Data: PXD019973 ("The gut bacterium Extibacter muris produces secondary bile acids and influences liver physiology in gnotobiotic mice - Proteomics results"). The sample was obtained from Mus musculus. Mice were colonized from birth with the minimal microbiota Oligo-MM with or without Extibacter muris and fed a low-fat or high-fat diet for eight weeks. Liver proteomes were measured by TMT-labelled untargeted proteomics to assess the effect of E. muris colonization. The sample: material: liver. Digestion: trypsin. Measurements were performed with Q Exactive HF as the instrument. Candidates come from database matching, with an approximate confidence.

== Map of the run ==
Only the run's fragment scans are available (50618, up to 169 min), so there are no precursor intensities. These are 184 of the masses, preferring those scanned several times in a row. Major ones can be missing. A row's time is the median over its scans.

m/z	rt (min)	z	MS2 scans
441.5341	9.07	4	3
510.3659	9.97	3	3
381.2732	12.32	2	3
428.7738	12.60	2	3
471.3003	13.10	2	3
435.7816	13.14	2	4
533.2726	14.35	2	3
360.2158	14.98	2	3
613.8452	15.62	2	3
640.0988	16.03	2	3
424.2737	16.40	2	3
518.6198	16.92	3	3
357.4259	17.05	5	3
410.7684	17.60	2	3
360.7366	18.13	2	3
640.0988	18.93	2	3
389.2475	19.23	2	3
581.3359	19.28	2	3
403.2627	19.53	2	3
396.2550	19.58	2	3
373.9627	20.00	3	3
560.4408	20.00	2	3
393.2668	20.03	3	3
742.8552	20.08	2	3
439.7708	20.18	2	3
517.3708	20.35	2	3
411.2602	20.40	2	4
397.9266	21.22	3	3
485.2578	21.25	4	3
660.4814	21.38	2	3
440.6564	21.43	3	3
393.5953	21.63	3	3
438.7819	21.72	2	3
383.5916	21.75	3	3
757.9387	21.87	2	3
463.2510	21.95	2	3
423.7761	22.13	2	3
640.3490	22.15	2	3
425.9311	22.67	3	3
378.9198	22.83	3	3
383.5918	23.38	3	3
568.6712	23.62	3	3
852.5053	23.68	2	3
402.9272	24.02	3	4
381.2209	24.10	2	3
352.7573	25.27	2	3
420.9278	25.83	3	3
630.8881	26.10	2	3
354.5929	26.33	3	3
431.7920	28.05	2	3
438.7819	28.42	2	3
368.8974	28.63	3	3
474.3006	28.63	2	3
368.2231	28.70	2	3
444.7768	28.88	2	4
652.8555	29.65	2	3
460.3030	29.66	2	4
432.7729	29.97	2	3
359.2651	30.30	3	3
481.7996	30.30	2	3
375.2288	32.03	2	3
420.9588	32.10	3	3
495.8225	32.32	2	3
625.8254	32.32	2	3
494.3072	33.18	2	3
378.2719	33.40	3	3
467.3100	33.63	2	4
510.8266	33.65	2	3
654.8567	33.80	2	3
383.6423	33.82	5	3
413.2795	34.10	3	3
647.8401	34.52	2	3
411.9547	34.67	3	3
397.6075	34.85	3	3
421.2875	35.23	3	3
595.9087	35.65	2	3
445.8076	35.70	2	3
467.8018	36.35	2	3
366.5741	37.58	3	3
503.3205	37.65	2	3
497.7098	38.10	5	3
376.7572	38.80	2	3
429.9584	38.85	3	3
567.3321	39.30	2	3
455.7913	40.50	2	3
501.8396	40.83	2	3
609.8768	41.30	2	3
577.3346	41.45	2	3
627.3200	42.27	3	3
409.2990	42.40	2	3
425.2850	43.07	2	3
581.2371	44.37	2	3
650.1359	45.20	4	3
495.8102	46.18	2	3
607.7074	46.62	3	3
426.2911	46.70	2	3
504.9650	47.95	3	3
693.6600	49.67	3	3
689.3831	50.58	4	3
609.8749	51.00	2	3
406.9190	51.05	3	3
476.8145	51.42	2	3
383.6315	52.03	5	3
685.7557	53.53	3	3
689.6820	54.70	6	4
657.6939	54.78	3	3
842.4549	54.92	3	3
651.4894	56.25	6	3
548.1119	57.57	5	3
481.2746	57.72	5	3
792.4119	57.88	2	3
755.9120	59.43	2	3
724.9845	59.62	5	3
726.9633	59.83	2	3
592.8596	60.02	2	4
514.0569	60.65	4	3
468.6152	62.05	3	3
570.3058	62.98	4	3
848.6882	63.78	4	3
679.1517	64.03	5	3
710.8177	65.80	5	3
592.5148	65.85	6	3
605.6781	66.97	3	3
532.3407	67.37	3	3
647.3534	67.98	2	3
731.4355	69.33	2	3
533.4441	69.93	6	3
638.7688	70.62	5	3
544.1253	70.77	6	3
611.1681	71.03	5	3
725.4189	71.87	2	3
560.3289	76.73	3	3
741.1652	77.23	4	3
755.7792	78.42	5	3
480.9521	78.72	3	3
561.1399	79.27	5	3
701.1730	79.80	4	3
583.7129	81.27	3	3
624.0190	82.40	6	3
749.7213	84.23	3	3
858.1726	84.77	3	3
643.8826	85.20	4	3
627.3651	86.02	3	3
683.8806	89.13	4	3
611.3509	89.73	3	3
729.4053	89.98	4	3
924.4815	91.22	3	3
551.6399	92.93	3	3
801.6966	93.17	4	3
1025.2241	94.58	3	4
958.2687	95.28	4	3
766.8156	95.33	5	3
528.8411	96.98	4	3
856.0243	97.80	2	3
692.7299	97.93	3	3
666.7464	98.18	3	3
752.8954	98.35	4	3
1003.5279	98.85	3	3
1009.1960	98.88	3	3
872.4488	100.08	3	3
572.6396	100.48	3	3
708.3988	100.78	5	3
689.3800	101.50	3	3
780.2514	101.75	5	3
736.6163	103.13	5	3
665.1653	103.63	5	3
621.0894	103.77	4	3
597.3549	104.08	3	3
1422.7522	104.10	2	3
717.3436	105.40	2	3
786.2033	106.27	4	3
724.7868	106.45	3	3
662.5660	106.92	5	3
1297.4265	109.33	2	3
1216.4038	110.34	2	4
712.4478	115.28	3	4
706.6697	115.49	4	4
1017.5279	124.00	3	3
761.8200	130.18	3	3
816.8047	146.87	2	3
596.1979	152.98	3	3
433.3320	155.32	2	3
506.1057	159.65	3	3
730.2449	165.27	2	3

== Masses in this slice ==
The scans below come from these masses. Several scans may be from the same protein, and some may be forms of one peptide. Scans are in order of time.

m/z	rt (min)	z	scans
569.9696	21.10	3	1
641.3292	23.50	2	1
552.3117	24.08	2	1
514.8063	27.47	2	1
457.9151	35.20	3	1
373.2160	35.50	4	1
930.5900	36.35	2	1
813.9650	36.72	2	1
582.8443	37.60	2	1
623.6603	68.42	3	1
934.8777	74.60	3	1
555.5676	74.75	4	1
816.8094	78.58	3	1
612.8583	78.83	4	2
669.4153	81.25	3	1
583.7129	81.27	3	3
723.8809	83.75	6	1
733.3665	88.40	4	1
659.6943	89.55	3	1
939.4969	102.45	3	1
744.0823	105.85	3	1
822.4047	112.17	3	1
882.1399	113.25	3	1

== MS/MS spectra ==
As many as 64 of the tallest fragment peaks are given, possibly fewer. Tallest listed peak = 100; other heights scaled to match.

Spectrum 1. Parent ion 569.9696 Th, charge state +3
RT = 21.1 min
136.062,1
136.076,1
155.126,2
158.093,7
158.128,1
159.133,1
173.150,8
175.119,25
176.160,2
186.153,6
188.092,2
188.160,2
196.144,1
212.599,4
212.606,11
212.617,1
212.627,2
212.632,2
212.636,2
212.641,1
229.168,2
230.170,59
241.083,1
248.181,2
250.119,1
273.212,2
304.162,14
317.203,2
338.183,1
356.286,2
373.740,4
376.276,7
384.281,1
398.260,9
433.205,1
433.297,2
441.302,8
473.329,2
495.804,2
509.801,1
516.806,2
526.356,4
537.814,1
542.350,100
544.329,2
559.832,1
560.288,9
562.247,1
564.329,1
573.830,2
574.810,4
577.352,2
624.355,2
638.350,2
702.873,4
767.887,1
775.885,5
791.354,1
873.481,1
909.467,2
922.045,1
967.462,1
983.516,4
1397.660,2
Proposed peptide: (tmt)-SQDK(tmt)TQEEER (0.99)
What each peak is:
136.062,1 = ?
136.076,1 = ?
155.126,2 = ?
158.093,7 = y1-17
158.128,1 = ?
159.133,1 = ?
173.150,8 = ?
175.119,25 = y1
176.160,2 = ?
186.153,6 = ?
188.092,2 = ?
188.160,2 = ?
196.144,1 = ?
212.599,4 = ?
212.606,11 = ?
212.617,1 = ?
212.627,2 = ?
212.632,2 = ?
212.636,2 = ?
212.641,1 = ?
229.168,2 = ?
230.170,59 = cleaved tag
241.083,1 = ?
248.181,2 = ?
250.119,1 = ?
273.212,2 = ?
304.162,14 = y2
317.203,2 = b1
338.183,1 = ?
356.286,2 = ?
373.740,4 = ?
376.276,7 = ?
384.281,1 = ?
398.260,9 = ?
433.205,1 = y3
433.297,2 = ?
441.302,8 = ?
473.329,2 = ?
495.804,2 = ?
509.801,1 = b5^2+
516.806,2 = ?
526.356,4 = ?
537.814,1 = ?
542.350,100 = ?
544.329,2 = ?
559.832,1 = ?
560.288,9 = b3
562.247,1 = y4
564.329,1 = ?
573.830,2 = b6^2+
574.810,4 = y7^2+
577.352,2 = ?
624.355,2 = ?
638.350,2 = b7^2+
702.873,4 = b8^2+
767.887,1 = ?
775.885,5 = ?
791.354,1 = y6
873.481,1 = ?
909.467,2 = ?
922.045,1 = ?
967.462,1 = ?
983.516,4 = ?
1397.660,2 = ?

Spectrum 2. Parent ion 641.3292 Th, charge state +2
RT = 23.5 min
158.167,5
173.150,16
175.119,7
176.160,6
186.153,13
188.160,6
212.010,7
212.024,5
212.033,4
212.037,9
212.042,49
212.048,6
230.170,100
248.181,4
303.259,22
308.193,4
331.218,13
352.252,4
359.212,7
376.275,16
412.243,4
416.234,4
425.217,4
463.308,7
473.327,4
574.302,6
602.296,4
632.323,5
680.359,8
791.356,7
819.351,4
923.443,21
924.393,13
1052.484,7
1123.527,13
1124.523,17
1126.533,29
Proposed peptide: (tmt)-EGGEGC(cam)SK(tmt) (0.98)
What each peak is:
158.167,5 = ?
173.150,16 = ?
175.119,7 = ?
176.160,6 = ?
186.153,13 = ?
188.160,6 = ?
212.010,7 = ?
212.024,5 = ?
212.033,4 = ?
212.037,9 = ?
212.042,49 = ?
212.048,6 = ?
230.170,100 = cleaved tag
248.181,4 = ?
303.259,22 = ?
308.193,4 = ?
331.218,13 = a1
352.252,4 = ?
359.212,7 = b1
376.275,16 = y1
412.243,4 = ?
416.234,4 = b2
425.217,4 = ?
463.308,7 = y2
473.327,4 = ?
574.302,6 = a4
602.296,4 = b4
632.323,5 = p-18^2+
680.359,8 = y4
791.356,7 = a6
819.351,4 = b6
923.443,21 = y7
924.393,13 = ?
1052.484,7 = ?
1123.527,13 = ?
1124.523,17 = ?
1126.533,29 = ?

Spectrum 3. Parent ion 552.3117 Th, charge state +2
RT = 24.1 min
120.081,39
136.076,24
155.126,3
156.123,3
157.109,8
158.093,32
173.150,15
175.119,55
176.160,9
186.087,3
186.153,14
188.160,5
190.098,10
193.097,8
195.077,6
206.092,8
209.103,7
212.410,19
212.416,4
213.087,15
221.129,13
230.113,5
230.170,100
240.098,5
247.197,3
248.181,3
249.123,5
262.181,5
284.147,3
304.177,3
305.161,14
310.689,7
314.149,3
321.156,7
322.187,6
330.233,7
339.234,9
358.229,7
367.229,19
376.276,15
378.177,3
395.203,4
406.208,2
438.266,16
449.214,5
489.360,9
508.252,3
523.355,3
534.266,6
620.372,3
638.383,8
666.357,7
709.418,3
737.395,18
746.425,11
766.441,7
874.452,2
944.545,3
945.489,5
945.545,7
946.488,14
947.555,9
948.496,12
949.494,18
Proposed peptide: (tmt)-HALSAGYR (0.99)
What each peak is:
120.081,39 = ?
136.076,24 = imm(Y)
155.126,3 = ?
156.123,3 = ?
157.109,8 = y1-18
158.093,32 = y1-17
173.150,15 = ?
175.119,55 = y1
176.160,9 = ?
186.087,3 = ?
186.153,14 = ?
188.160,5 = ?
190.098,10 = ?
193.097,8 = ?
195.077,6 = ?
206.092,8 = ?
209.103,7 = ?
212.410,19 = ?
212.416,4 = ?
213.087,15 = ?
221.129,13 = ?
230.113,5 = ?
230.170,100 = cleaved tag
240.098,5 = ?
247.197,3 = ?
248.181,3 = ?
249.123,5 = ?
262.181,5 = ?
284.147,3 = ?
304.177,3 = ?
305.161,14 = ?
310.689,7 = b4-18^2+
314.149,3 = ?
321.156,7 = y2-17
322.187,6 = ?
330.233,7 = ?
339.234,9 = a1
358.229,7 = ?
367.229,19 = b1
376.276,15 = ?
378.177,3 = y3-17
395.203,4 = y3
406.208,2 = ?
438.266,16 = b2
449.214,5 = y4-17
489.360,9 = ?
508.252,3 = ?
523.355,3 = a3
534.266,6 = ?
620.372,3 = b4-18
638.383,8 = b4
666.357,7 = y6
709.418,3 = b5
737.395,18 = y7
746.425,11 = ?
766.441,7 = b6
874.452,2 = ?
944.545,3 = ?
945.489,5 = ?
945.545,7 = ?
946.488,14 = ?
947.555,9 = ?
948.496,12 = ?
949.494,18 = ?

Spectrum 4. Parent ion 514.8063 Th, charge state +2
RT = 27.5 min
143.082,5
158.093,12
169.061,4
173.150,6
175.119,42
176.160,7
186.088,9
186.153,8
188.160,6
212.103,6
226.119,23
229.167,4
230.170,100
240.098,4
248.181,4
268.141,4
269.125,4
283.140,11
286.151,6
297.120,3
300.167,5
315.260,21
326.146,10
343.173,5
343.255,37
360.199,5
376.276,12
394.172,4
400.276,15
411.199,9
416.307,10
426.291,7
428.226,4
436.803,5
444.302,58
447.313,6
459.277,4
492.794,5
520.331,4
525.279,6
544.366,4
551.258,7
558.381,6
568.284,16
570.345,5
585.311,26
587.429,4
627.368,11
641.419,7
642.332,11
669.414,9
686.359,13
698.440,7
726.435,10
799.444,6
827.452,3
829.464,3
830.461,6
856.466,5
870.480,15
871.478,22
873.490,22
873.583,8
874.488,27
Proposed peptide: (tmt)-LTPQGQR (0.99)
What each peak is:
143.082,5 = ?
158.093,12 = y1-17
169.061,4 = ?
173.150,6 = ?
175.119,42 = y1
176.160,7 = ?
186.088,9 = ?
186.153,8 = ?
188.160,6 = ?
212.103,6 = ?
226.119,23 = ?
229.167,4 = ?
230.170,100 = cleaved tag
240.098,4 = ?
248.181,4 = ?
268.141,4 = ?
269.125,4 = ?
283.140,11 = internal-PQG
286.151,6 = y2-17
297.120,3 = ?
300.167,5 = ?
315.260,21 = a1
326.146,10 = ?
343.173,5 = y3-17
343.255,37 = b1
360.199,5 = y3
376.276,12 = ?
394.172,4 = ?
400.276,15 = ?
411.199,9 = internal-PQGQ
416.307,10 = a2
426.291,7 = b2-18
428.226,4 = ?
436.803,5 = ?
444.302,58 = b2
447.313,6 = ?
459.277,4 = ?
492.794,5 = ?
520.331,4 = ?
525.279,6 = ?
544.366,4 = ?
551.258,7 = ?
558.381,6 = ?
568.284,16 = y5-17
570.345,5 = ?
585.311,26 = y5
587.429,4 = ?
627.368,11 = ?
641.419,7 = a4
642.332,11 = ?
669.414,9 = b4
686.359,13 = y6
698.440,7 = a5
726.435,10 = b5
799.444,6 = ?
827.452,3 = ?
829.464,3 = ?
830.461,6 = ?
856.466,5 = ?
870.480,15 = ?
871.478,22 = ?
873.490,22 = ?
873.583,8 = ?
874.488,27 = ?

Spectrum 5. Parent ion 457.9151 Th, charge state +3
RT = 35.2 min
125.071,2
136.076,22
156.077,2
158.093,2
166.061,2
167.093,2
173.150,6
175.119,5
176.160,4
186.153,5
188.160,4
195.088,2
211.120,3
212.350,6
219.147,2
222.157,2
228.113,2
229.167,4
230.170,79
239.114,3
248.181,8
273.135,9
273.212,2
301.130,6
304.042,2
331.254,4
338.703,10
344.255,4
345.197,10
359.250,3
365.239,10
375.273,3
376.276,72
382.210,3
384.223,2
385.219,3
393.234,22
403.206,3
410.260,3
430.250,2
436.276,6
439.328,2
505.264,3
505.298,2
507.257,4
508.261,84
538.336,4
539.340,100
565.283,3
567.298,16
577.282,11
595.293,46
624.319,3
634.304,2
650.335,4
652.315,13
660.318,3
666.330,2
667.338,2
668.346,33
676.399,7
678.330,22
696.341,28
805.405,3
Proposed peptide: (tmt)-YDSTHYK(tmt) (0.99)
What each peak is:
125.071,2 = ?
136.076,22 = imm(Y)
156.077,2 = ?
158.093,2 = ?
166.061,2 = ?
167.093,2 = ?
173.150,6 = ?
175.119,5 = ?
176.160,4 = ?
186.153,5 = ?
188.160,4 = ?
195.088,2 = ?
211.120,3 = internal-TH-28
212.350,6 = ?
219.147,2 = ?
222.157,2 = ?
228.113,2 = ?
229.167,4 = ?
230.170,79 = cleaved tag
239.114,3 = internal-TH
248.181,8 = ?
273.135,9 = internal-HY-28
273.212,2 = ?
301.130,6 = internal-HY
304.042,2 = ?
331.254,4 = ?
338.703,10 = y3^2+
344.255,4 = ?
345.197,10 = ?
359.250,3 = y1-17
365.239,10 = a1
375.273,3 = ?
376.276,72 = y1
382.210,3 = ?
384.223,2 = ?
385.219,3 = ?
393.234,22 = b1
403.206,3 = ?
410.260,3 = ?
430.250,2 = ?
436.276,6 = ?
439.328,2 = ?
505.264,3 = ?
505.298,2 = ?
507.257,4 = ?
508.261,84 = b2
538.336,4 = ?
539.340,100 = y2
565.283,3 = ?
567.298,16 = a3
577.282,11 = b3-18
595.293,46 = b3
624.319,3 = ?
634.304,2 = ?
650.335,4 = ?
652.315,13 = ?
660.318,3 = ?
666.330,2 = ?
667.338,2 = ?
668.346,33 = a4
676.399,7 = y3
678.330,22 = b4-18
696.341,28 = b4
805.405,3 = ?

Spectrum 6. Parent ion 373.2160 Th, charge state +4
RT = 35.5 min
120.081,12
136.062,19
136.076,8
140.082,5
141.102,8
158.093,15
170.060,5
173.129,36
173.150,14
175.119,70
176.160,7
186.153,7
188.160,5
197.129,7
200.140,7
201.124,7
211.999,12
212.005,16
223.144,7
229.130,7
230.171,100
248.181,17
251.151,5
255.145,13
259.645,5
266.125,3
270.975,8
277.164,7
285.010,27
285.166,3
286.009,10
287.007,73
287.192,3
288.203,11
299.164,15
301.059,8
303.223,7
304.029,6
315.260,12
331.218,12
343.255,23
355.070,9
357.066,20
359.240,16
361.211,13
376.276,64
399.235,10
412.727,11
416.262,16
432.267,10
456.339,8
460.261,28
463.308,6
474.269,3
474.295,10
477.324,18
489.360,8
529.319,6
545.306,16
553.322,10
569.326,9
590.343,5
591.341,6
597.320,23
Proposed peptide: (tmt)-TEHINIHQLR (0.99)
What each peak is:
120.081,12 = ?
136.062,19 = ?
136.076,8 = ?
140.082,5 = ?
141.102,8 = ?
158.093,15 = y1-17
170.060,5 = ?
173.129,36 = ?
173.150,14 = ?
175.119,70 = y1
176.160,7 = ?
186.153,7 = ?
188.160,5 = ?
197.129,7 = ?
200.140,7 = ?
201.124,7 = ?
211.999,12 = ?
212.005,16 = ?
223.144,7 = ?
229.130,7 = ?
230.171,100 = cleaved tag
248.181,17 = ?
251.151,5 = ?
255.145,13 = ?
259.645,5 = ?
266.125,3 = ?
270.975,8 = ?
277.164,7 = y4^2+
285.010,27 = ?
285.166,3 = ?
286.009,10 = ?
287.007,73 = ?
287.192,3 = ?
288.203,11 = y2
299.164,15 = b3^2+
301.059,8 = ?
303.223,7 = a1
304.029,6 = ?
315.260,12 = ?
331.218,12 = b1
343.255,23 = ?
355.070,9 = ?
357.066,20 = ?
359.240,16 = ?
361.211,13 = ?
376.276,64 = ?
399.235,10 = y3-17
412.727,11 = b5^2+
416.262,16 = y3
432.267,10 = a2
456.339,8 = ?
460.261,28 = b2
463.308,6 = ?
474.269,3 = ?
474.295,10 = ?
477.324,18 = ?
489.360,8 = ?
529.319,6 = ?
545.306,16 = ?
553.322,10 = y4
569.326,9 = a3
590.343,5 = ?
591.341,6 = ?
597.320,23 = b3

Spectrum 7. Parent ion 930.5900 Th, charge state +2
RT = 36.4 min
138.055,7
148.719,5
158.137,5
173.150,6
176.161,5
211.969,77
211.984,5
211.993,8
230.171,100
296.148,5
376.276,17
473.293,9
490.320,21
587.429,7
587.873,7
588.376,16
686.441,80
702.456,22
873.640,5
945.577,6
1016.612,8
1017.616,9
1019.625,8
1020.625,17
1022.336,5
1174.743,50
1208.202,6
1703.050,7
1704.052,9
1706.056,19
Proposed peptide: (tmt)-K(tmt)DK(tmt)DPVNK(tmt) (0.95)
What each peak is:
138.055,7 = ?
148.719,5 = ?
158.137,5 = ?
173.150,6 = ?
176.161,5 = ?
211.969,77 = ?
211.984,5 = ?
211.993,8 = ?
230.171,100 = cleaved tag
296.148,5 = ?
376.276,17 = y1
473.293,9 = y2-17
490.320,21 = y2
587.429,7 = b1
587.873,7 = b4^2+
588.376,16 = ?
686.441,80 = y4
702.456,22 = b2
873.640,5 = ?
945.577,6 = ?
1016.612,8 = ?
1017.616,9 = ?
1019.625,8 = ?
1020.625,17 = ?
1022.336,5 = ?
1174.743,50 = b4
1208.202,6 = ?
1703.050,7 = ?
1704.052,9 = ?
1706.056,19 = ?

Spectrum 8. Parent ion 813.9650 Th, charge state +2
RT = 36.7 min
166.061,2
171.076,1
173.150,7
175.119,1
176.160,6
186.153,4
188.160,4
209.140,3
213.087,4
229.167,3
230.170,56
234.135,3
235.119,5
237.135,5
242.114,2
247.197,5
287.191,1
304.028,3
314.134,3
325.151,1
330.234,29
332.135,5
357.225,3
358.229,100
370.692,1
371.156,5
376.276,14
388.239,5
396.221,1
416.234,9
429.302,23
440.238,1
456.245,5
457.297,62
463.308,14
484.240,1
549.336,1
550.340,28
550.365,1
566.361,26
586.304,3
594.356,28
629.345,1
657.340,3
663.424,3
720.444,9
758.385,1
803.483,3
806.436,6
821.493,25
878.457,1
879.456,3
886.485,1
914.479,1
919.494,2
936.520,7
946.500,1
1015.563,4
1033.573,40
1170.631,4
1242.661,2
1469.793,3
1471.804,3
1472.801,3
Proposed peptide: (tmt)-QVHPDTGISSK(tmt) (0.99)
What each peak is:
166.061,2 = ?
171.076,1 = ?
173.150,7 = ?
175.119,1 = ?
176.160,6 = ?
186.153,4 = ?
188.160,4 = ?
209.140,3 = internal-VH-28
213.087,4 = internal-PD
229.167,3 = ?
230.170,56 = cleaved tag
234.135,3 = ?
235.119,5 = internal-HP
237.135,5 = internal-VH
242.114,2 = ?
247.197,5 = ?
287.191,1 = ?
304.028,3 = ?
314.134,3 = internal-PDT
325.151,1 = ?
330.234,29 = a1
332.135,5 = ?
357.225,3 = ?
358.229,100 = b1
370.692,1 = ?
371.156,5 = internal-PDTG
376.276,14 = y1
388.239,5 = ?
396.221,1 = ?
416.234,9 = ?
429.302,23 = a2
440.238,1 = ?
456.245,5 = ?
457.297,62 = b2
463.308,14 = y2
484.240,1 = internal-PDTGI
549.336,1 = ?
550.340,28 = y3
550.365,1 = ?
566.361,26 = a3
586.304,3 = ?
594.356,28 = b3
629.345,1 = ?
657.340,3 = ?
663.424,3 = y4
720.444,9 = y5
758.385,1 = ?
803.483,3 = y6-18
806.436,6 = b5
821.493,25 = y6
878.457,1 = ?
879.456,3 = ?
886.485,1 = ?
914.479,1 = ?
919.494,2 = y7-17
936.520,7 = y7
946.500,1 = b7-18
1015.563,4 = y8-18
1033.573,40 = y8
1170.631,4 = y9
1242.661,2 = ?
1469.793,3 = ?
1471.804,3 = ?
1472.801,3 = ?

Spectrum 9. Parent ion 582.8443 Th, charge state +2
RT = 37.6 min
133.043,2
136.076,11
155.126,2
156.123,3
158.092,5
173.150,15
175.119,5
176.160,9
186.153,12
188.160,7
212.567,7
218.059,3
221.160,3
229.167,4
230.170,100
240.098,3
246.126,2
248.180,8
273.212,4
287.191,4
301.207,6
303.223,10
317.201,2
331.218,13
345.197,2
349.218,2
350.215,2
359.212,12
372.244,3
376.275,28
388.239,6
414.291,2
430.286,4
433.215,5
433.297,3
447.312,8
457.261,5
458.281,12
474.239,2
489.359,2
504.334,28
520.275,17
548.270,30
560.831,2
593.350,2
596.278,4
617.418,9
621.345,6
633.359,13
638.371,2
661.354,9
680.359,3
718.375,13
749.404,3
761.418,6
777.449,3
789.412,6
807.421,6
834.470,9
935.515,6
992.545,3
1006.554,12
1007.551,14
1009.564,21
Proposed peptide: (tmt)-TGC(cam)IGAK(tmt) (0.99)
What each peak is:
133.043,2 = imm(C(cam))
136.076,11 = ?
155.126,2 = ?
156.123,3 = ?
158.092,5 = ?
173.150,15 = ?
175.119,5 = ?
176.160,9 = ?
186.153,12 = ?
188.160,7 = ?
212.567,7 = ?
218.059,3 = ?
221.160,3 = ?
229.167,4 = ?
230.170,100 = cleaved tag
240.098,3 = ?
246.126,2 = ?
248.180,8 = ?
273.212,4 = ?
287.191,4 = ?
301.207,6 = ?
303.223,10 = a1
317.201,2 = ?
331.218,13 = b1
345.197,2 = ?
349.218,2 = ?
350.215,2 = ?
359.212,12 = ?
372.244,3 = ?
376.275,28 = y1
388.239,6 = b2
414.291,2 = ?
430.286,4 = y2-17
433.215,5 = ?
433.297,3 = ?
447.312,8 = y2
457.261,5 = ?
458.281,12 = ?
474.239,2 = ?
489.359,2 = ?
504.334,28 = y3
520.275,17 = a3
548.270,30 = b3
560.831,2 = ?
593.350,2 = ?
596.278,4 = ?
617.418,9 = y4
621.345,6 = ?
633.359,13 = a4
638.371,2 = ?
661.354,9 = b4
680.359,3 = ?
718.375,13 = b5
749.404,3 = ?
761.418,6 = a6
777.449,3 = y5
789.412,6 = b6
807.421,6 = ?
834.470,9 = y6
935.515,6 = ?
992.545,3 = ?
1006.554,12 = ?
1007.551,14 = ?
1009.564,21 = ?

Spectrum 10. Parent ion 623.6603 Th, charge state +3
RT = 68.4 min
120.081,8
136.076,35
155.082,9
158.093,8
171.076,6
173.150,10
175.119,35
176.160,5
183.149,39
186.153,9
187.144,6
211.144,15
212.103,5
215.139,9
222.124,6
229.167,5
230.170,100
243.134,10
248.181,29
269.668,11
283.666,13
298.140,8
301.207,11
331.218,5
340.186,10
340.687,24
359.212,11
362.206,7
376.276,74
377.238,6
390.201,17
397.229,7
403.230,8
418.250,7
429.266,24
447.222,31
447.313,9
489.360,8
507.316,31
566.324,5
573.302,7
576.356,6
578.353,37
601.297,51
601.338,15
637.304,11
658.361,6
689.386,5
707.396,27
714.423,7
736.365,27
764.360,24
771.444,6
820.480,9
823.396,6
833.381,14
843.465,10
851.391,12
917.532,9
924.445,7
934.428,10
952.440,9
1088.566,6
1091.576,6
Proposed peptide: (tmt)-C(cam)GPGYSTPLEAMK(tmt) (0.99)
What each peak is:
120.081,8 = ?
136.076,35 = imm(Y)
155.082,9 = internal-GP
158.093,8 = ?
171.076,6 = ?
173.150,10 = ?
175.119,35 = ?
176.160,5 = ?
183.149,39 = internal-PL-28
186.153,9 = ?
187.144,6 = ?
211.144,15 = internal-PL
212.103,5 = internal-GPG
215.139,9 = internal-LE-28
222.124,6 = ?
229.167,5 = ?
230.170,100 = cleaved tag
243.134,10 = internal-LE
248.181,29 = ?
269.668,11 = ?
283.666,13 = ?
298.140,8 = ?
301.207,11 = ?
331.218,5 = ?
340.186,10 = internal-PLE
340.687,24 = ?
359.212,11 = ?
362.206,7 = a1
376.276,74 = y1
377.238,6 = ?
390.201,17 = b1
397.229,7 = ?
403.230,8 = ?
418.250,7 = ?
429.266,24 = ?
447.222,31 = b2
447.313,9 = ?
489.360,8 = ?
507.316,31 = y2
566.324,5 = ?
573.302,7 = a4
576.356,6 = ?
578.353,37 = y3
601.297,51 = b4
601.338,15 = ?
637.304,11 = ?
658.361,6 = ?
689.386,5 = y4-18
707.396,27 = y4
714.423,7 = ?
736.365,27 = a5
764.360,24 = b5
771.444,6 = ?
820.480,9 = y5
823.396,6 = a6
833.381,14 = b6-18
843.465,10 = ?
851.391,12 = b6
917.532,9 = y6
924.445,7 = a7
934.428,10 = b7-18
952.440,9 = b7
1088.566,6 = ?
1091.576,6 = ?

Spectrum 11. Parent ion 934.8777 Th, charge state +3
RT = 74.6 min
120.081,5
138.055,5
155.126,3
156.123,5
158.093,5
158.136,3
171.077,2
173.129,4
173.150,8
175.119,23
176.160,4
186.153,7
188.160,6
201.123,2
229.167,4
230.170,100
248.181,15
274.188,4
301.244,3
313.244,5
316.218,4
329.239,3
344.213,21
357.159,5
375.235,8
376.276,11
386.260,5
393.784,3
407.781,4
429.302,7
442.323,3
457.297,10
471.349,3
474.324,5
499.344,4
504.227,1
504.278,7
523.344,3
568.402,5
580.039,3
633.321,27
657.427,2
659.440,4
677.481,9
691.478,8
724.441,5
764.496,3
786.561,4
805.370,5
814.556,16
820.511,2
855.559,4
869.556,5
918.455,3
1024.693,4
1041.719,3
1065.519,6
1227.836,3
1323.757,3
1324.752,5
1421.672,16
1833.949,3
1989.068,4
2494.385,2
Proposed peptide: (tmt)-NLK(tmt)PIK(tmt)PMQFLGDEETVR (0.99)
What each peak is:
120.081,5 = imm(F)
138.055,5 = ?
155.126,3 = ?
156.123,5 = ?
158.093,5 = y1-17
158.136,3 = ?
171.077,2 = ?
173.129,4 = internal-TV-28
173.150,8 = ?
175.119,23 = y1
176.160,4 = ?
186.153,7 = ?
188.160,6 = ?
201.123,2 = internal-TV
229.167,4 = ?
230.170,100 = cleaved tag
248.181,15 = ?
274.188,4 = y2
301.244,3 = ?
313.244,5 = ?
316.218,4 = a1
329.239,3 = ?
344.213,21 = b1
357.159,5 = internal-PMQ
375.235,8 = y3
376.276,11 = ?
386.260,5 = ?
393.784,3 = ?
407.781,4 = b3^2+
429.302,7 = a2
442.323,3 = ?
457.297,10 = b2
471.349,3 = internal-LK(tmt)
474.324,5 = ?
499.344,4 = ?
504.227,1 = internal-PMQF
504.278,7 = y4
523.344,3 = ?
568.402,5 = internal-LK(tmt)P
580.039,3 = ?
633.321,27 = y5
657.427,2 = ?
659.440,4 = ?
677.481,9 = ?
691.478,8 = b6^2+
724.441,5 = ?
764.496,3 = ?
786.561,4 = a3
805.370,5 = y7
814.556,16 = b3
820.511,2 = ?
855.559,4 = ?
869.556,5 = b9^2+
918.455,3 = y8
1024.693,4 = b5
1041.719,3 = ?
1065.519,6 = y9
1227.836,3 = ?
1323.757,3 = ?
1324.752,5 = ?
1421.672,16 = y12
1833.949,3 = ?
1989.068,4 = y15
2494.385,2 = ?

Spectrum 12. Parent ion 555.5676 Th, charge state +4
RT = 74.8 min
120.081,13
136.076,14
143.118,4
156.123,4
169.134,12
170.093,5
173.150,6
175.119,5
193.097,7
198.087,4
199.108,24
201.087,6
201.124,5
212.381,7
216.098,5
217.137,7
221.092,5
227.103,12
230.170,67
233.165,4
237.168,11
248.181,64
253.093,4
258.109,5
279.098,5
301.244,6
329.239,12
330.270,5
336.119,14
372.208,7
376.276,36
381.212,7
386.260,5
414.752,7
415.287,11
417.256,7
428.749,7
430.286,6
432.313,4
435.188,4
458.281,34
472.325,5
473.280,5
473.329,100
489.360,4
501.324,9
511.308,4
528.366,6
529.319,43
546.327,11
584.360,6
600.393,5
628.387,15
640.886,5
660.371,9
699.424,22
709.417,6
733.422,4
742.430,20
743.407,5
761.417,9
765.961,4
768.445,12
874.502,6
Proposed peptide: K(tmt)GMNTLVGYDLVPEPK(tmt) (0.80); alternatively (tmt)-KGMNTLVGYDLVPEPK(tmt) (0.10)
The fragments leave the site open.
What each peak is, assuming the first:
120.081,13 = ?
136.076,14 = imm(Y)
143.118,4 = ?
156.123,4 = ?
169.134,12 = ?
170.093,5 = ?
173.150,6 = ?
175.119,5 = ?
193.097,7 = ?
198.087,4 = ?
199.108,24 = ?
201.087,6 = ?
201.124,5 = ?
212.381,7 = ?
216.098,5 = ?
217.137,7 = ?
221.092,5 = ?
227.103,12 = ?
230.170,67 = cleaved tag
233.165,4 = ?
237.168,11 = y2^2+
248.181,64 = ?
253.093,4 = ?
258.109,5 = ?
279.098,5 = ?
301.244,6 = ?
329.239,12 = ?
330.270,5 = a1
336.119,14 = internal-GYD
372.208,7 = b5-18^2+
376.276,36 = y1
381.212,7 = b5^2+
386.260,5 = ?
414.752,7 = ?
415.287,11 = b2
417.256,7 = ?
428.749,7 = b6-18^2+
430.286,6 = ?
432.313,4 = ?
435.188,4 = internal-VGYD
458.281,34 = ?
472.325,5 = ?
473.280,5 = ?
473.329,100 = y2
489.360,4 = ?
501.324,9 = ?
511.308,4 = ?
528.366,6 = ?
529.319,43 = ?
546.327,11 = b3
584.360,6 = y3-18
600.393,5 = ?
628.387,15 = ?
640.886,5 = ?
660.371,9 = b4
699.424,22 = y4
709.417,6 = ?
733.422,4 = a5
742.430,20 = ?
743.407,5 = b5-18
761.417,9 = b5
765.961,4 = ?
768.445,12 = ?
874.502,6 = b6

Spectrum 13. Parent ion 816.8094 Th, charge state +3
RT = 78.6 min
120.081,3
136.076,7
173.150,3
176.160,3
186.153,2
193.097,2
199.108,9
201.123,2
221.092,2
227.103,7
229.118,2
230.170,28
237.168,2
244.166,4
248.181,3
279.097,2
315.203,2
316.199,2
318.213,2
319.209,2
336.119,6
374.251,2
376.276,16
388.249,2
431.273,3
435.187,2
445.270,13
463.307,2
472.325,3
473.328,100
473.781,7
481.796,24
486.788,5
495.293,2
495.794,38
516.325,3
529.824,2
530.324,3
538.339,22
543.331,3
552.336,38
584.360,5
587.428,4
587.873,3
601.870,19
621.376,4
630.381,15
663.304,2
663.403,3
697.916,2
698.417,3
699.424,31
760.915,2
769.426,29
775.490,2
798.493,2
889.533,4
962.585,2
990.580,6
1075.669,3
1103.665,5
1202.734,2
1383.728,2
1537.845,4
Proposed peptide: (tmt)-K(tmt)GMNTLVGYDLVPEPK(tmt) (0.99)
What each peak is:
120.081,3 = ?
136.076,7 = imm(Y)
173.150,3 = ?
176.160,3 = ?
186.153,2 = ?
193.097,2 = internal-GY-28
199.108,9 = internal-PE-28
201.123,2 = internal-DL-28
221.092,2 = internal-GY
227.103,7 = internal-PE
229.118,2 = internal-DL
230.170,28 = cleaved tag
237.168,2 = y2^2+
244.166,4 = ?
248.181,3 = ?
279.097,2 = internal-YD
315.203,2 = ?
316.199,2 = ?
318.213,2 = ?
319.209,2 = ?
336.119,6 = internal-GYD
374.251,2 = ?
376.276,16 = y1
388.249,2 = b3^2+
431.273,3 = ?
435.187,2 = internal-VGYD
445.270,13 = b4^2+
463.307,2 = ?
472.325,3 = ?
473.328,100 = y2
473.781,7 = ?
481.796,24 = ?
486.788,5 = b5-18^2+
495.293,2 = ?
495.794,38 = b5^2+
516.325,3 = ?
529.824,2 = ?
530.324,3 = ?
538.339,22 = ?
543.331,3 = b6-18^2+
552.336,38 = b6^2+
584.360,5 = y3-18
587.428,4 = b1
587.873,3 = ?
601.870,19 = b7^2+
621.376,4 = b8-18^2+
630.381,15 = b8^2+
663.304,2 = ?
663.403,3 = ?
697.916,2 = ?
698.417,3 = ?
699.424,31 = y4
760.915,2 = b10-17^2+
769.426,29 = b10^2+
775.490,2 = b3
798.493,2 = y5
889.533,4 = b4
962.585,2 = a5
990.580,6 = b5
1075.669,3 = a6
1103.665,5 = b6
1202.734,2 = b7
1383.728,2 = ?
1537.845,4 = b10

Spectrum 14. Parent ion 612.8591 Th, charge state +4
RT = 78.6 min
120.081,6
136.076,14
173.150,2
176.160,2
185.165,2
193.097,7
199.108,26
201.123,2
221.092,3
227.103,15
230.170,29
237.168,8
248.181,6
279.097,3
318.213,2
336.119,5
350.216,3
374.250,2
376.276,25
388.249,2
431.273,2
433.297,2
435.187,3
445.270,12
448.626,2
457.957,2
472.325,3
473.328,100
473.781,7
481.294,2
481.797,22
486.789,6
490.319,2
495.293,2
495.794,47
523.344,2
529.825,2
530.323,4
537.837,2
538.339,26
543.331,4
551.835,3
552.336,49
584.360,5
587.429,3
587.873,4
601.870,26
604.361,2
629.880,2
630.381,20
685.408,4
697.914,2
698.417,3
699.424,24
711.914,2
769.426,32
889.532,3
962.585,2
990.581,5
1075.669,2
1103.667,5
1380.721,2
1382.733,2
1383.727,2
The same neutral mass as scan 13, in a different charge state and at about the same time. Recurring here: that scan's b6^2+, b7^2+, b8^2+, b10^2+, y1, y2, y2^2+ and y4.
Proposed peptide: (tmt)-K(tmt)GMNTLVGYDLVPEPK(tmt) (0.99)
What each peak is:
120.081,6 = ?
136.076,14 = imm(Y)
173.150,2 = ?
176.160,2 = ?
185.165,2 = ?
193.097,7 = internal-GY-28
199.108,26 = internal-PE-28
201.123,2 = ?
221.092,3 = internal-GY
227.103,15 = internal-PE
230.170,29 = cleaved tag
237.168,8 = y2^2+
248.181,6 = ?
279.097,3 = internal-YD
318.213,2 = ?
336.119,5 = internal-GYD
350.216,3 = y4^2+
374.250,2 = ?
376.276,25 = y1
388.249,2 = b3^2+
431.273,2 = ?
433.297,2 = ?
435.187,3 = internal-VGYD
445.270,12 = b4^2+
448.626,2 = ?
457.957,2 = ?
472.325,3 = ?
473.328,100 = y2
473.781,7 = ?
481.294,2 = ?
481.797,22 = ?
486.789,6 = b5-18^2+
490.319,2 = ?
495.293,2 = ?
495.794,47 = b5^2+
523.344,2 = ?
529.825,2 = ?
530.323,4 = ?
537.837,2 = ?
538.339,26 = ?
543.331,4 = b6-18^2+
551.835,3 = ?
552.336,49 = b6^2+
584.360,5 = y3-18
587.429,3 = b1
587.873,4 = ?
601.870,26 = b7^2+
604.361,2 = ?
629.880,2 = ?
630.381,20 = b8^2+
685.408,4 = ?
697.914,2 = ?
698.417,3 = ?
699.424,24 = y4
711.914,2 = b9^2+
769.426,32 = b10^2+
889.532,3 = b4
962.585,2 = a5
990.581,5 = b5
1075.669,2 = a6
1103.667,5 = b6
1380.721,2 = ?
1382.733,2 = ?
1383.727,2 = ?

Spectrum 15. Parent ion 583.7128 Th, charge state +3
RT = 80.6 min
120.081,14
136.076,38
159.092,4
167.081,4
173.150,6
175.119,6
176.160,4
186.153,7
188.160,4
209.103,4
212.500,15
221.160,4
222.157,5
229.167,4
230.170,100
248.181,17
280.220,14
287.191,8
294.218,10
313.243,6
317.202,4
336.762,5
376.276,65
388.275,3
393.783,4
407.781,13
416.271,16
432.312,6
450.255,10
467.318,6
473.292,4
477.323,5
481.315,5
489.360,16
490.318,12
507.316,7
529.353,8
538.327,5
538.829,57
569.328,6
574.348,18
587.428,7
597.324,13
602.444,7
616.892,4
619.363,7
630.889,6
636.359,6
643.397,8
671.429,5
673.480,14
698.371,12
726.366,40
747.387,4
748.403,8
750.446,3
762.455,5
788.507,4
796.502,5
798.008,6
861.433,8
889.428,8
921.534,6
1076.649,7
Proposed peptide: (tmt)-K(tmt)INFDALLK(tmt) (0.99)
What each peak is:
120.081,14 = imm(F)
136.076,38 = ?
159.092,4 = ?
167.081,4 = ?
173.150,6 = ?
175.119,6 = ?
176.160,4 = ?
186.153,7 = ?
188.160,4 = ?
209.103,4 = ?
212.500,15 = ?
221.160,4 = ?
222.157,5 = ?
229.167,4 = ?
230.170,100 = cleaved tag
248.181,17 = ?
280.220,14 = ?
287.191,8 = ?
294.218,10 = b1^2+
313.243,6 = ?
317.202,4 = ?
336.762,5 = ?
376.276,65 = y1
388.275,3 = ?
393.783,4 = ?
407.781,13 = b3^2+
416.271,16 = ?
432.312,6 = ?
450.255,10 = ?
467.318,6 = ?
473.292,4 = ?
477.323,5 = ?
481.315,5 = b4^2+
489.360,16 = y2
490.318,12 = ?
507.316,7 = ?
529.353,8 = ?
538.327,5 = ?
538.829,57 = b5^2+
569.328,6 = ?
574.348,18 = b6^2+
587.428,7 = b1
597.324,13 = ?
602.444,7 = y3
616.892,4 = ?
619.363,7 = ?
630.889,6 = b7^2+
636.359,6 = ?
643.397,8 = ?
671.429,5 = ?
673.480,14 = y4
698.371,12 = ?
726.366,40 = ?
747.387,4 = ?
748.403,8 = ?
750.446,3 = ?
762.455,5 = ?
788.507,4 = y5
796.502,5 = ?
798.008,6 = ?
861.433,8 = ?
889.428,8 = ?
921.534,6 = ?
1076.649,7 = b5

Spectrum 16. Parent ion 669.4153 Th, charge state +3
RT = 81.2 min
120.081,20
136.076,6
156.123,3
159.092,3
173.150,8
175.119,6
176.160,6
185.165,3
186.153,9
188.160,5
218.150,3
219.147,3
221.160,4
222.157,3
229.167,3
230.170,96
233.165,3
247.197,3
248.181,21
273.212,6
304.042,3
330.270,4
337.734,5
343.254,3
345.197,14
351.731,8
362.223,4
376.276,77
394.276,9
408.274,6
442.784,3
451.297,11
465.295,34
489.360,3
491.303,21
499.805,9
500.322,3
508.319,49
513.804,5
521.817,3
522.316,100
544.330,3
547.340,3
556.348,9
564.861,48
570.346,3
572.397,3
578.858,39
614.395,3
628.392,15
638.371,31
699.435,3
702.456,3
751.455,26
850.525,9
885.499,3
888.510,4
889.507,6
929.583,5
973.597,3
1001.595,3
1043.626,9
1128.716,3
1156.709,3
Proposed peptide: (tmt)-DK(tmt)LNNLVLFDK(tmt) (0.99)
What each peak is:
120.081,20 = imm(F)
136.076,6 = ?
156.123,3 = ?
159.092,3 = ?
173.150,8 = ?
175.119,6 = ?
176.160,6 = ?
185.165,3 = ?
186.153,9 = ?
188.160,5 = ?
218.150,3 = ?
219.147,3 = ?
221.160,4 = ?
222.157,3 = ?
229.167,3 = ?
230.170,96 = cleaved tag
233.165,3 = ?
247.197,3 = ?
248.181,21 = ?
273.212,6 = ?
304.042,3 = ?
330.270,4 = ?
337.734,5 = ?
343.254,3 = ?
345.197,14 = b1
351.731,8 = b2^2+
362.223,4 = ?
376.276,77 = y1
394.276,9 = ?
408.274,6 = b3^2+
442.784,3 = ?
451.297,11 = ?
465.295,34 = b4^2+
489.360,3 = ?
491.303,21 = y2
499.805,9 = ?
500.322,3 = ?
508.319,49 = ?
513.804,5 = b5-17^2+
521.817,3 = ?
522.316,100 = b5^2+
544.330,3 = ?
547.340,3 = ?
556.348,9 = ?
564.861,48 = ?
570.346,3 = b6-17^2+
572.397,3 = ?
578.858,39 = b6^2+
614.395,3 = ?
628.392,15 = b7^2+
638.371,31 = y3
699.435,3 = internal-K(tmt)LNN
702.456,3 = b2
751.455,26 = y4
850.525,9 = y5
885.499,3 = ?
888.510,4 = ?
889.507,6 = ?
929.583,5 = b4
973.597,3 = ?
1001.595,3 = ?
1043.626,9 = b5
1128.716,3 = a6
1156.709,3 = b6

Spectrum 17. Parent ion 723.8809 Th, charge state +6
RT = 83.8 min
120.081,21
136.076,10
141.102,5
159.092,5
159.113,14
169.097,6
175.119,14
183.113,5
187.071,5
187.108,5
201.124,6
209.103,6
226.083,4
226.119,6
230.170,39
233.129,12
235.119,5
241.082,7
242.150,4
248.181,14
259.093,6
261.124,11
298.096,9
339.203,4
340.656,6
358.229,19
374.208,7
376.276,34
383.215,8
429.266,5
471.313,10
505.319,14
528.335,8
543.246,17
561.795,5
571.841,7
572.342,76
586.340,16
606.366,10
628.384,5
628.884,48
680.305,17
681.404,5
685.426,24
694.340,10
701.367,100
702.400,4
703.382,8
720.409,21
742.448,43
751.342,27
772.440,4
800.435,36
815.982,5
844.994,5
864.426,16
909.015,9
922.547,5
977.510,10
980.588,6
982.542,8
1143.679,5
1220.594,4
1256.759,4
Proposed peptide: (tmt)-QIDDVLSVASVRPAVLQVEC(cam)HPYLAQNELIAHC(cam)HAR (0.90)
What each peak is:
120.081,21 = ?
136.076,10 = imm(Y)
141.102,5 = ?
159.092,5 = ?
159.113,14 = ?
169.097,6 = ?
175.119,14 = y1
183.113,5 = ?
187.071,5 = ?
187.108,5 = ?
201.124,6 = ?
209.103,6 = ?
226.083,4 = ?
226.119,6 = ?
230.170,39 = cleaved tag
233.129,12 = ?
235.119,5 = ?
241.082,7 = ?
242.150,4 = ?
248.181,14 = ?
259.093,6 = ?
261.124,11 = ?
298.096,9 = ?
339.203,4 = ?
340.656,6 = y5^2+
358.229,19 = b1
374.208,7 = internal-PYL
376.276,34 = ?
383.215,8 = y3
429.266,5 = ?
471.313,10 = b2
505.319,14 = ?
528.335,8 = ?
543.246,17 = y4
561.795,5 = ?
571.841,7 = ?
572.342,76 = ?
586.340,16 = b3
606.366,10 = ?
628.384,5 = ?
628.884,48 = ?
680.305,17 = y5
681.404,5 = ?
685.426,24 = ?
694.340,10 = ?
701.367,100 = b4
702.400,4 = ?
703.382,8 = ?
720.409,21 = ?
742.448,43 = ?
751.342,27 = y6
772.440,4 = a5
800.435,36 = b5
815.982,5 = ?
844.994,5 = ?
864.426,16 = y7
909.015,9 = ?
922.547,5 = ?
977.510,10 = y8
980.588,6 = ?
982.542,8 = b7-18
1143.679,5 = ?
1220.594,4 = y10
1256.759,4 = ?

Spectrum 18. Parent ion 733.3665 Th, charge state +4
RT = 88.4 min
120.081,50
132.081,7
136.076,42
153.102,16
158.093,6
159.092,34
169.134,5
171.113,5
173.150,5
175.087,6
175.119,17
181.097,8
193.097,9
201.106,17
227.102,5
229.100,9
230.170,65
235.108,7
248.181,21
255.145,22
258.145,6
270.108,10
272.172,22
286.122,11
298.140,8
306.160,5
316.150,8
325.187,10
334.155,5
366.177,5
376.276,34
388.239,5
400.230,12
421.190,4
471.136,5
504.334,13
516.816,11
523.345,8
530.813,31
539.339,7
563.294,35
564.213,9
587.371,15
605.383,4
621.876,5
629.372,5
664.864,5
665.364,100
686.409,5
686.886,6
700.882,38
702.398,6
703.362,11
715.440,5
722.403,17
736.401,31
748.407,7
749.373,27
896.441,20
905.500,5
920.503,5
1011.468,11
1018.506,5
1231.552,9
Proposed peptide: (tmt)-GTWEK(tmt)PGDAAPMGYDFWYQPR (0.99)
What each peak is:
120.081,50 = imm(F)
132.081,7 = ?
136.076,42 = imm(Y)
153.102,16 = ?
158.093,6 = y1-17
159.092,34 = imm(W)
169.134,5 = ?
171.113,5 = ?
173.150,5 = ?
175.087,6 = ?
175.119,17 = y1
181.097,8 = ?
193.097,9 = ?
201.106,17 = internal-PM-28
227.102,5 = ?
229.100,9 = internal-PM
230.170,65 = cleaved tag
235.108,7 = ?
248.181,21 = ?
255.145,22 = y2-17
258.145,6 = ?
270.108,10 = internal-PGD
272.172,22 = y2
286.122,11 = internal-PMG
298.140,8 = ?
306.160,5 = internal-FW-28
316.150,8 = ?
325.187,10 = ?
334.155,5 = internal-FW
366.177,5 = ?
376.276,34 = ?
388.239,5 = b2
400.230,12 = y3
421.190,4 = ?
471.136,5 = ?
504.334,13 = ?
516.816,11 = ?
523.345,8 = ?
530.813,31 = b5^2+
539.339,7 = ?
563.294,35 = y4
564.213,9 = internal-PMGYD
587.371,15 = ?
605.383,4 = ?
621.876,5 = ?
629.372,5 = ?
664.864,5 = ?
665.364,100 = b8^2+
686.409,5 = ?
686.886,6 = ?
700.882,38 = b9^2+
702.398,6 = ?
703.362,11 = b4
715.440,5 = ?
722.403,17 = ?
736.401,31 = b10^2+
748.407,7 = ?
749.373,27 = y5
896.441,20 = y6
905.500,5 = ?
920.503,5 = ?
1011.468,11 = y7
1018.506,5 = ?
1231.552,9 = y9

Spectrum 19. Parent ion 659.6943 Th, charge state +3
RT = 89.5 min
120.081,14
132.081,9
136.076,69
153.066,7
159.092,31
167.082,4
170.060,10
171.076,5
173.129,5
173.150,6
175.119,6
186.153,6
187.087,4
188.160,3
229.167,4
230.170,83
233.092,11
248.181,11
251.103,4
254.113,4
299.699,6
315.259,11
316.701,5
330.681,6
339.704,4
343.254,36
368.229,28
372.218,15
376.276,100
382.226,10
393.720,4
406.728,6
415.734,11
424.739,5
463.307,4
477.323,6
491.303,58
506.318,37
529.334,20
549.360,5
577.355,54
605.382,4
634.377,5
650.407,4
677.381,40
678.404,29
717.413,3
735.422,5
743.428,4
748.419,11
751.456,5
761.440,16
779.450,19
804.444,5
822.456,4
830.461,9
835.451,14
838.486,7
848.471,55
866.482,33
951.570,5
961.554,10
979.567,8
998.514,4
Proposed peptide: (tmt)-LYATTSLYSAWDK(tmt) (0.99)
What each peak is:
120.081,14 = ?
132.081,9 = ?
136.076,69 = imm(Y)
153.066,7 = ?
159.092,31 = imm(W)
167.082,4 = ?
170.060,10 = ?
171.076,5 = ?
173.129,5 = ?
173.150,6 = ?
175.119,6 = ?
186.153,6 = ?
187.087,4 = ?
188.160,3 = ?
229.167,4 = ?
230.170,83 = cleaved tag
233.092,11 = internal-YS-18
248.181,11 = ?
251.103,4 = internal-YS
254.113,4 = ?
299.699,6 = ?
315.259,11 = a1
316.701,5 = ?
330.681,6 = y3-17^2+
339.704,4 = ?
343.254,36 = b1
368.229,28 = ?
372.218,15 = ?
376.276,100 = y1
382.226,10 = ?
393.720,4 = ?
406.728,6 = ?
415.734,11 = ?
424.739,5 = ?
463.307,4 = ?
477.323,6 = ?
491.303,58 = y2
506.318,37 = b2
529.334,20 = ?
549.360,5 = a3
577.355,54 = b3
605.382,4 = ?
634.377,5 = ?
650.407,4 = a4
677.381,40 = y3
678.404,29 = b4
717.413,3 = ?
735.422,5 = ?
743.428,4 = ?
748.419,11 = y4
751.456,5 = a5
761.440,16 = b5-18
779.450,19 = b5
804.444,5 = ?
822.456,4 = ?
830.461,9 = ?
835.451,14 = y5
838.486,7 = a6
848.471,55 = b6-18
866.482,33 = b6
951.570,5 = a7
961.554,10 = b7-18
979.567,8 = b7
998.514,4 = y6

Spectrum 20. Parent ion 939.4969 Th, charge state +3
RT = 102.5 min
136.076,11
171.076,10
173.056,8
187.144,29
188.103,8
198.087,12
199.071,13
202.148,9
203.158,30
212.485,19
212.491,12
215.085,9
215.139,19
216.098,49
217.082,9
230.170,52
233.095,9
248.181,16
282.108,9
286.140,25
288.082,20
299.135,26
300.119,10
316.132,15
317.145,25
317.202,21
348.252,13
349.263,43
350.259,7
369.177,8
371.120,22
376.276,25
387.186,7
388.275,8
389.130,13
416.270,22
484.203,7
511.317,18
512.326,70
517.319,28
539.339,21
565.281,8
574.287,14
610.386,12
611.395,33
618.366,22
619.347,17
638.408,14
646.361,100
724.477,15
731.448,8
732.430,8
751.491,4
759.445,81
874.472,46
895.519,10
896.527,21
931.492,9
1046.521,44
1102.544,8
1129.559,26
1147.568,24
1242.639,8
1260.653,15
Proposed peptide: (tmt)-ISSEVWPPAESHLPPESQPVRSR at M+2 (0.40)
What each peak is:
136.076,11 = ?
171.076,10 = ?
173.056,8 = ?
187.144,29 = ?
188.103,8 = ?
198.087,12 = ?
199.071,13 = ?
202.148,9 = ?
203.158,30 = ?
212.485,19 = ?
212.491,12 = ?
215.085,9 = ?
215.139,19 = ?
216.098,49 = ?
217.082,9 = ?
230.170,52 = cleaved tag
233.095,9 = ?
248.181,16 = ?
282.108,9 = ?
286.140,25 = ?
288.082,20 = ?
299.135,26 = ?
300.119,10 = ?
316.132,15 = ?
317.145,25 = ?
317.202,21 = ?
348.252,13 = ?
349.263,43 = ?
350.259,7 = ?
369.177,8 = ?
371.120,22 = ?
376.276,25 = ?
387.186,7 = ?
388.275,8 = ?
389.130,13 = ?
416.270,22 = ?
484.203,7 = ?
511.317,18 = ?
512.326,70 = ?
517.319,28 = b3
539.339,21 = ?
565.281,8 = ?
574.287,14 = ?
610.386,12 = ?
611.395,33 = ?
618.366,22 = a4
619.347,17 = ?
638.408,14 = ?
646.361,100 = b4
724.477,15 = ?
731.448,8 = ?
732.430,8 = ?
751.491,4 = ?
759.445,81 = ?
874.472,46 = ?
895.519,10 = ?
896.527,21 = ?
931.492,9 = b6
1046.521,44 = ?
1102.544,8 = ?
1129.559,26 = ?
1147.568,24 = ?
1242.639,8 = ?
1260.653,15 = ?

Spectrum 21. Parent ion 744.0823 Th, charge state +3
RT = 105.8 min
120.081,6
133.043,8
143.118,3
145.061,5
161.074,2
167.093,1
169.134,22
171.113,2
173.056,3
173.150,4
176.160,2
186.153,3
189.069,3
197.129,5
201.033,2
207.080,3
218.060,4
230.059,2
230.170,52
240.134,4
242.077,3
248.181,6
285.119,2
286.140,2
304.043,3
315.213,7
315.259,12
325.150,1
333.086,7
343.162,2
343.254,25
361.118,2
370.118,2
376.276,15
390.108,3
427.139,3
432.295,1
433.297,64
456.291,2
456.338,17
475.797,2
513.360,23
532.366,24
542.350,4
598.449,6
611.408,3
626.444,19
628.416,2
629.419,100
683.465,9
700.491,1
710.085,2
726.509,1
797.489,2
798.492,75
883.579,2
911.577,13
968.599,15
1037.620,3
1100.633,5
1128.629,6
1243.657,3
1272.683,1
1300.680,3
Proposed peptide: (tmt)-ILGLGDLGC(cam)N(deam)GMGIPVGK(tmt) (0.98)
What each peak is:
120.081,6 = ?
133.043,8 = imm(C(cam))
143.118,3 = internal-LG-28
145.061,5 = internal-GD-28
161.074,2 = internal-GM-28
167.093,1 = ?
169.134,22 = internal-PV-28
171.113,2 = internal-LG
173.056,3 = internal-GD
173.150,4 = ?
176.160,2 = ?
186.153,3 = ?
189.069,3 = internal-GM
197.129,5 = internal-PV
201.033,2 = ?
207.080,3 = ?
218.060,4 = internal-GC(cam)
230.059,2 = ?
230.170,52 = cleaved tag
240.134,4 = ?
242.077,3 = ?
248.181,6 = ?
285.119,2 = ?
286.140,2 = internal-LGD
304.043,3 = ?
315.213,7 = y4^2+
315.259,12 = a1
325.150,1 = ?
333.086,7 = internal-GC(cam)N(deam)
343.162,2 = internal-GLGD
343.254,25 = b1
361.118,2 = internal-N(deam)GMG
370.118,2 = ?
376.276,15 = y1
390.108,3 = internal-GC(cam)N(deam)G
427.139,3 = ?
432.295,1 = ?
433.297,64 = y2
456.291,2 = ?
456.338,17 = b2
475.797,2 = ?
513.360,23 = b3
532.366,24 = y3
542.350,4 = ?
598.449,6 = a4
611.408,3 = y4-18
626.444,19 = b4
628.416,2 = ?
629.419,100 = y4
683.465,9 = b5
700.491,1 = ?
710.085,2 = ?
726.509,1 = ?
797.489,2 = ?
798.492,75 = b6
883.579,2 = a7
911.577,13 = b7
968.599,15 = b8
1037.620,3 = ?
1100.633,5 = a9
1128.629,6 = b9
1243.657,3 = b10
1272.683,1 = a11
1300.680,3 = b11

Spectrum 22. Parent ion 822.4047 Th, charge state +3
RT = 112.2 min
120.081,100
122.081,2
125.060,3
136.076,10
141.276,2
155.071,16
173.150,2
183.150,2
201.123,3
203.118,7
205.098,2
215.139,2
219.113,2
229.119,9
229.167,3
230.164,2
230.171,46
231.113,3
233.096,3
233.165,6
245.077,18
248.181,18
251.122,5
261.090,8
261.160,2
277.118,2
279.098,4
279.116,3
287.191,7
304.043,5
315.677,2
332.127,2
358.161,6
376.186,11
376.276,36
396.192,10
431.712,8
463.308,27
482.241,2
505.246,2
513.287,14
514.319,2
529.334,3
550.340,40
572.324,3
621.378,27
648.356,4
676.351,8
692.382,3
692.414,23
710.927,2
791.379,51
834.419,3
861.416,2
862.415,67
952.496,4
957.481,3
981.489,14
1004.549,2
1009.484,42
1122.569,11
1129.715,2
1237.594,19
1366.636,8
Proposed peptide: (tmt)-GPEYDAFLDEFMEAASSK(tmt) (0.99)
What each peak is:
120.081,100 = imm(F)
122.081,2 = ?
125.060,3 = ?
136.076,10 = imm(Y)
141.276,2 = ?
155.071,16 = ?
173.150,2 = ?
183.150,2 = ?
201.123,3 = internal-LD-28
203.118,7 = ?
205.098,2 = ?
215.139,2 = ?
219.113,2 = internal-AF
229.119,9 = internal-LD
229.167,3 = ?
230.164,2 = ?
230.171,46 = cleaved tag
231.113,3 = ?
233.096,3 = internal-ME-28
233.165,6 = internal-FL-28
245.077,18 = internal-DE
248.181,18 = ?
251.122,5 = internal-FM-28
261.090,8 = internal-ME
261.160,2 = internal-FL
277.118,2 = internal-EF
279.098,4 = internal-YD
279.116,3 = internal-FM
287.191,7 = b1
304.043,5 = ?
315.677,2 = ?
332.127,2 = internal-MEA
358.161,6 = internal-LDE
376.186,11 = internal-FLD
376.276,36 = y1
396.192,10 = ?
431.712,8 = ?
463.308,27 = y2
482.241,2 = ?
505.246,2 = ?
513.287,14 = b3
514.319,2 = ?
529.334,3 = ?
550.340,40 = y3
572.324,3 = ?
621.378,27 = y4
648.356,4 = a4
676.351,8 = b4
692.382,3 = ?
692.414,23 = y5
710.927,2 = ?
791.379,51 = b5
834.419,3 = a6
861.416,2 = ?
862.415,67 = b6
952.496,4 = y7
957.481,3 = ?
981.489,14 = a7
1004.549,2 = ?
1009.484,42 = b7
1122.569,11 = b8
1129.715,2 = ?
1237.594,19 = b9
1366.636,8 = b10

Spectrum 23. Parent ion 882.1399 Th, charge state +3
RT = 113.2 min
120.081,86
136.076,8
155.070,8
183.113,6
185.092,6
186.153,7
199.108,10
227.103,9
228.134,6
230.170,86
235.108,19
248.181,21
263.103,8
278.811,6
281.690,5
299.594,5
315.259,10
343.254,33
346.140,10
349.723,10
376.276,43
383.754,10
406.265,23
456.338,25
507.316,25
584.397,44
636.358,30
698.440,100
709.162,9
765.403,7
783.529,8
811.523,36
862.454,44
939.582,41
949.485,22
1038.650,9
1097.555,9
Proposed peptide: (tmt)-ILQNIQVFDFTFSPEEMK(tmt) (0.99)
What each peak is:
120.081,86 = imm(F)
136.076,8 = ?
155.070,8 = ?
183.113,6 = ?
185.092,6 = internal-SP
186.153,7 = ?
199.108,10 = internal-PE-28
227.103,9 = internal-PE
228.134,6 = internal-NI
230.170,86 = cleaved tag
235.108,19 = internal-FS
248.181,21 = ?
263.103,8 = internal-FD
278.811,6 = ?
281.690,5 = ?
299.594,5 = ?
315.259,10 = a1
343.254,33 = b1
346.140,10 = ?
349.723,10 = ?
376.276,43 = y1
383.754,10 = ?
406.265,23 = ?
456.338,25 = b2
507.316,25 = y2
584.397,44 = b3
636.358,30 = y3
698.440,100 = b4
709.162,9 = ?
765.403,7 = y4
783.529,8 = a5
811.523,36 = b5
862.454,44 = y5
939.582,41 = b6
949.485,22 = y6
1038.650,9 = b7
1097.555,9 = ?

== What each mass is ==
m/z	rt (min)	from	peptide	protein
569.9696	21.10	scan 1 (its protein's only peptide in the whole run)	(tmt)-SQDK(tmt)TQEEER	Itsn2 (rests on one peptide)
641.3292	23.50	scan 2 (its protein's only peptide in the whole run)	(tmt)-EGGEGC(cam)SK(tmt)	Htatsf1 (rests on one peptide)
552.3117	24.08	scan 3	(tmt)-HALSAGYR	Akr1a1
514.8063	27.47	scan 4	(tmt)-LTPQGQR	Rps19
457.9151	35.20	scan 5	(tmt)-YDSTHYK(tmt)	Akr1a1
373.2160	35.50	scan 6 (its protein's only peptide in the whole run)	(tmt)-TEHINIHQLR	Hcls1 (rests on one peptide)
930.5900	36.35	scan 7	(tmt)-K(tmt)DK(tmt)DPVNK(tmt)	Rps25
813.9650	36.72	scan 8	(tmt)-QVHPDTGISSK(tmt)	H2bc4 (or a close relative)
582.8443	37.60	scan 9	(tmt)-TGC(cam)IGAK(tmt)	Rpl11
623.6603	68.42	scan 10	(tmt)-C(cam)GPGYSTPLEAMK(tmt)	Selenbp1
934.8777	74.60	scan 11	(tmt)-NLK(tmt)PIK(tmt)PMQFLGDEETVR	Pgam1
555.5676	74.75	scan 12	K(tmt)GMNTLVGYDLVPEPK(tmt) (site uncertain)	Cox5a
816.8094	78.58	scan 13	(tmt)-K(tmt)GMNTLVGYDLVPEPK(tmt)	Cox5a
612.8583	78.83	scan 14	(tmt)-K(tmt)GMNTLVGYDLVPEPK(tmt)	Cox5a
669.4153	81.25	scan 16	(tmt)-DK(tmt)LNNLVLFDK(tmt)	Rps25
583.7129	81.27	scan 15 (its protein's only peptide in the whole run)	(tmt)-K(tmt)INFDALLK(tmt)	Tmbim6 (rests on one peptide)
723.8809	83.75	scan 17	(tmt)-QIDDVLSVASVRPAVLQVEC(cam)HPYLAQNELIAHC(cam)HAR	Akr1a1
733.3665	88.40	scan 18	(tmt)-GTWEK(tmt)PGDAAPMGYDFWYQPR	Selenbp1
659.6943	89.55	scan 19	(tmt)-LYATTSLYSAWDK(tmt)	Selenbp1
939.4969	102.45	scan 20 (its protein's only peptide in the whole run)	(tmt)-ISSEVWPPAESHLPPESQPVRSR at M+2 (only a guess)	Hcls1, if the peptide is right (rests on one peptide)
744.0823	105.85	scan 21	(tmt)-ILGLGDLGC(cam)N(deam)GMGIPVGK(tmt)	Me1
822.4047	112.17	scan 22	(tmt)-GPEYDAFLDEFMEAASSK(tmt)	Me1
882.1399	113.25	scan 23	(tmt)-ILQNIQVFDFTFSPEEMK(tmt)	Akr1a1

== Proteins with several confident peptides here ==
- Scans 3, 5, 17 and 23: 4 peptides of Aldo-keto reductase family 1 member A1 (Akr1a1, Q9JII6). These scans cover residues 35-42, 135-141, 168-203 and 270-287 of its 325 residues.
- Scans 7 and 16: 2 peptides of Small ribosomal subunit protein eS25 (Rps25, P62852). These scans cover residues 18-25 and 42-52 of its 125 residues.
- Scans 10, 18 and 19: 3 peptides of Methanethiol oxidase (Selenbp1, P17563). These scans cover residues 8-20, 175-195 and 399-411 of its 472 residues.
- Scans 21 and 22: 2 peptides of NADP-dependent malic enzyme (Me1, P06801). These scans cover residues 156-173 and 218-235 of its 572 residues.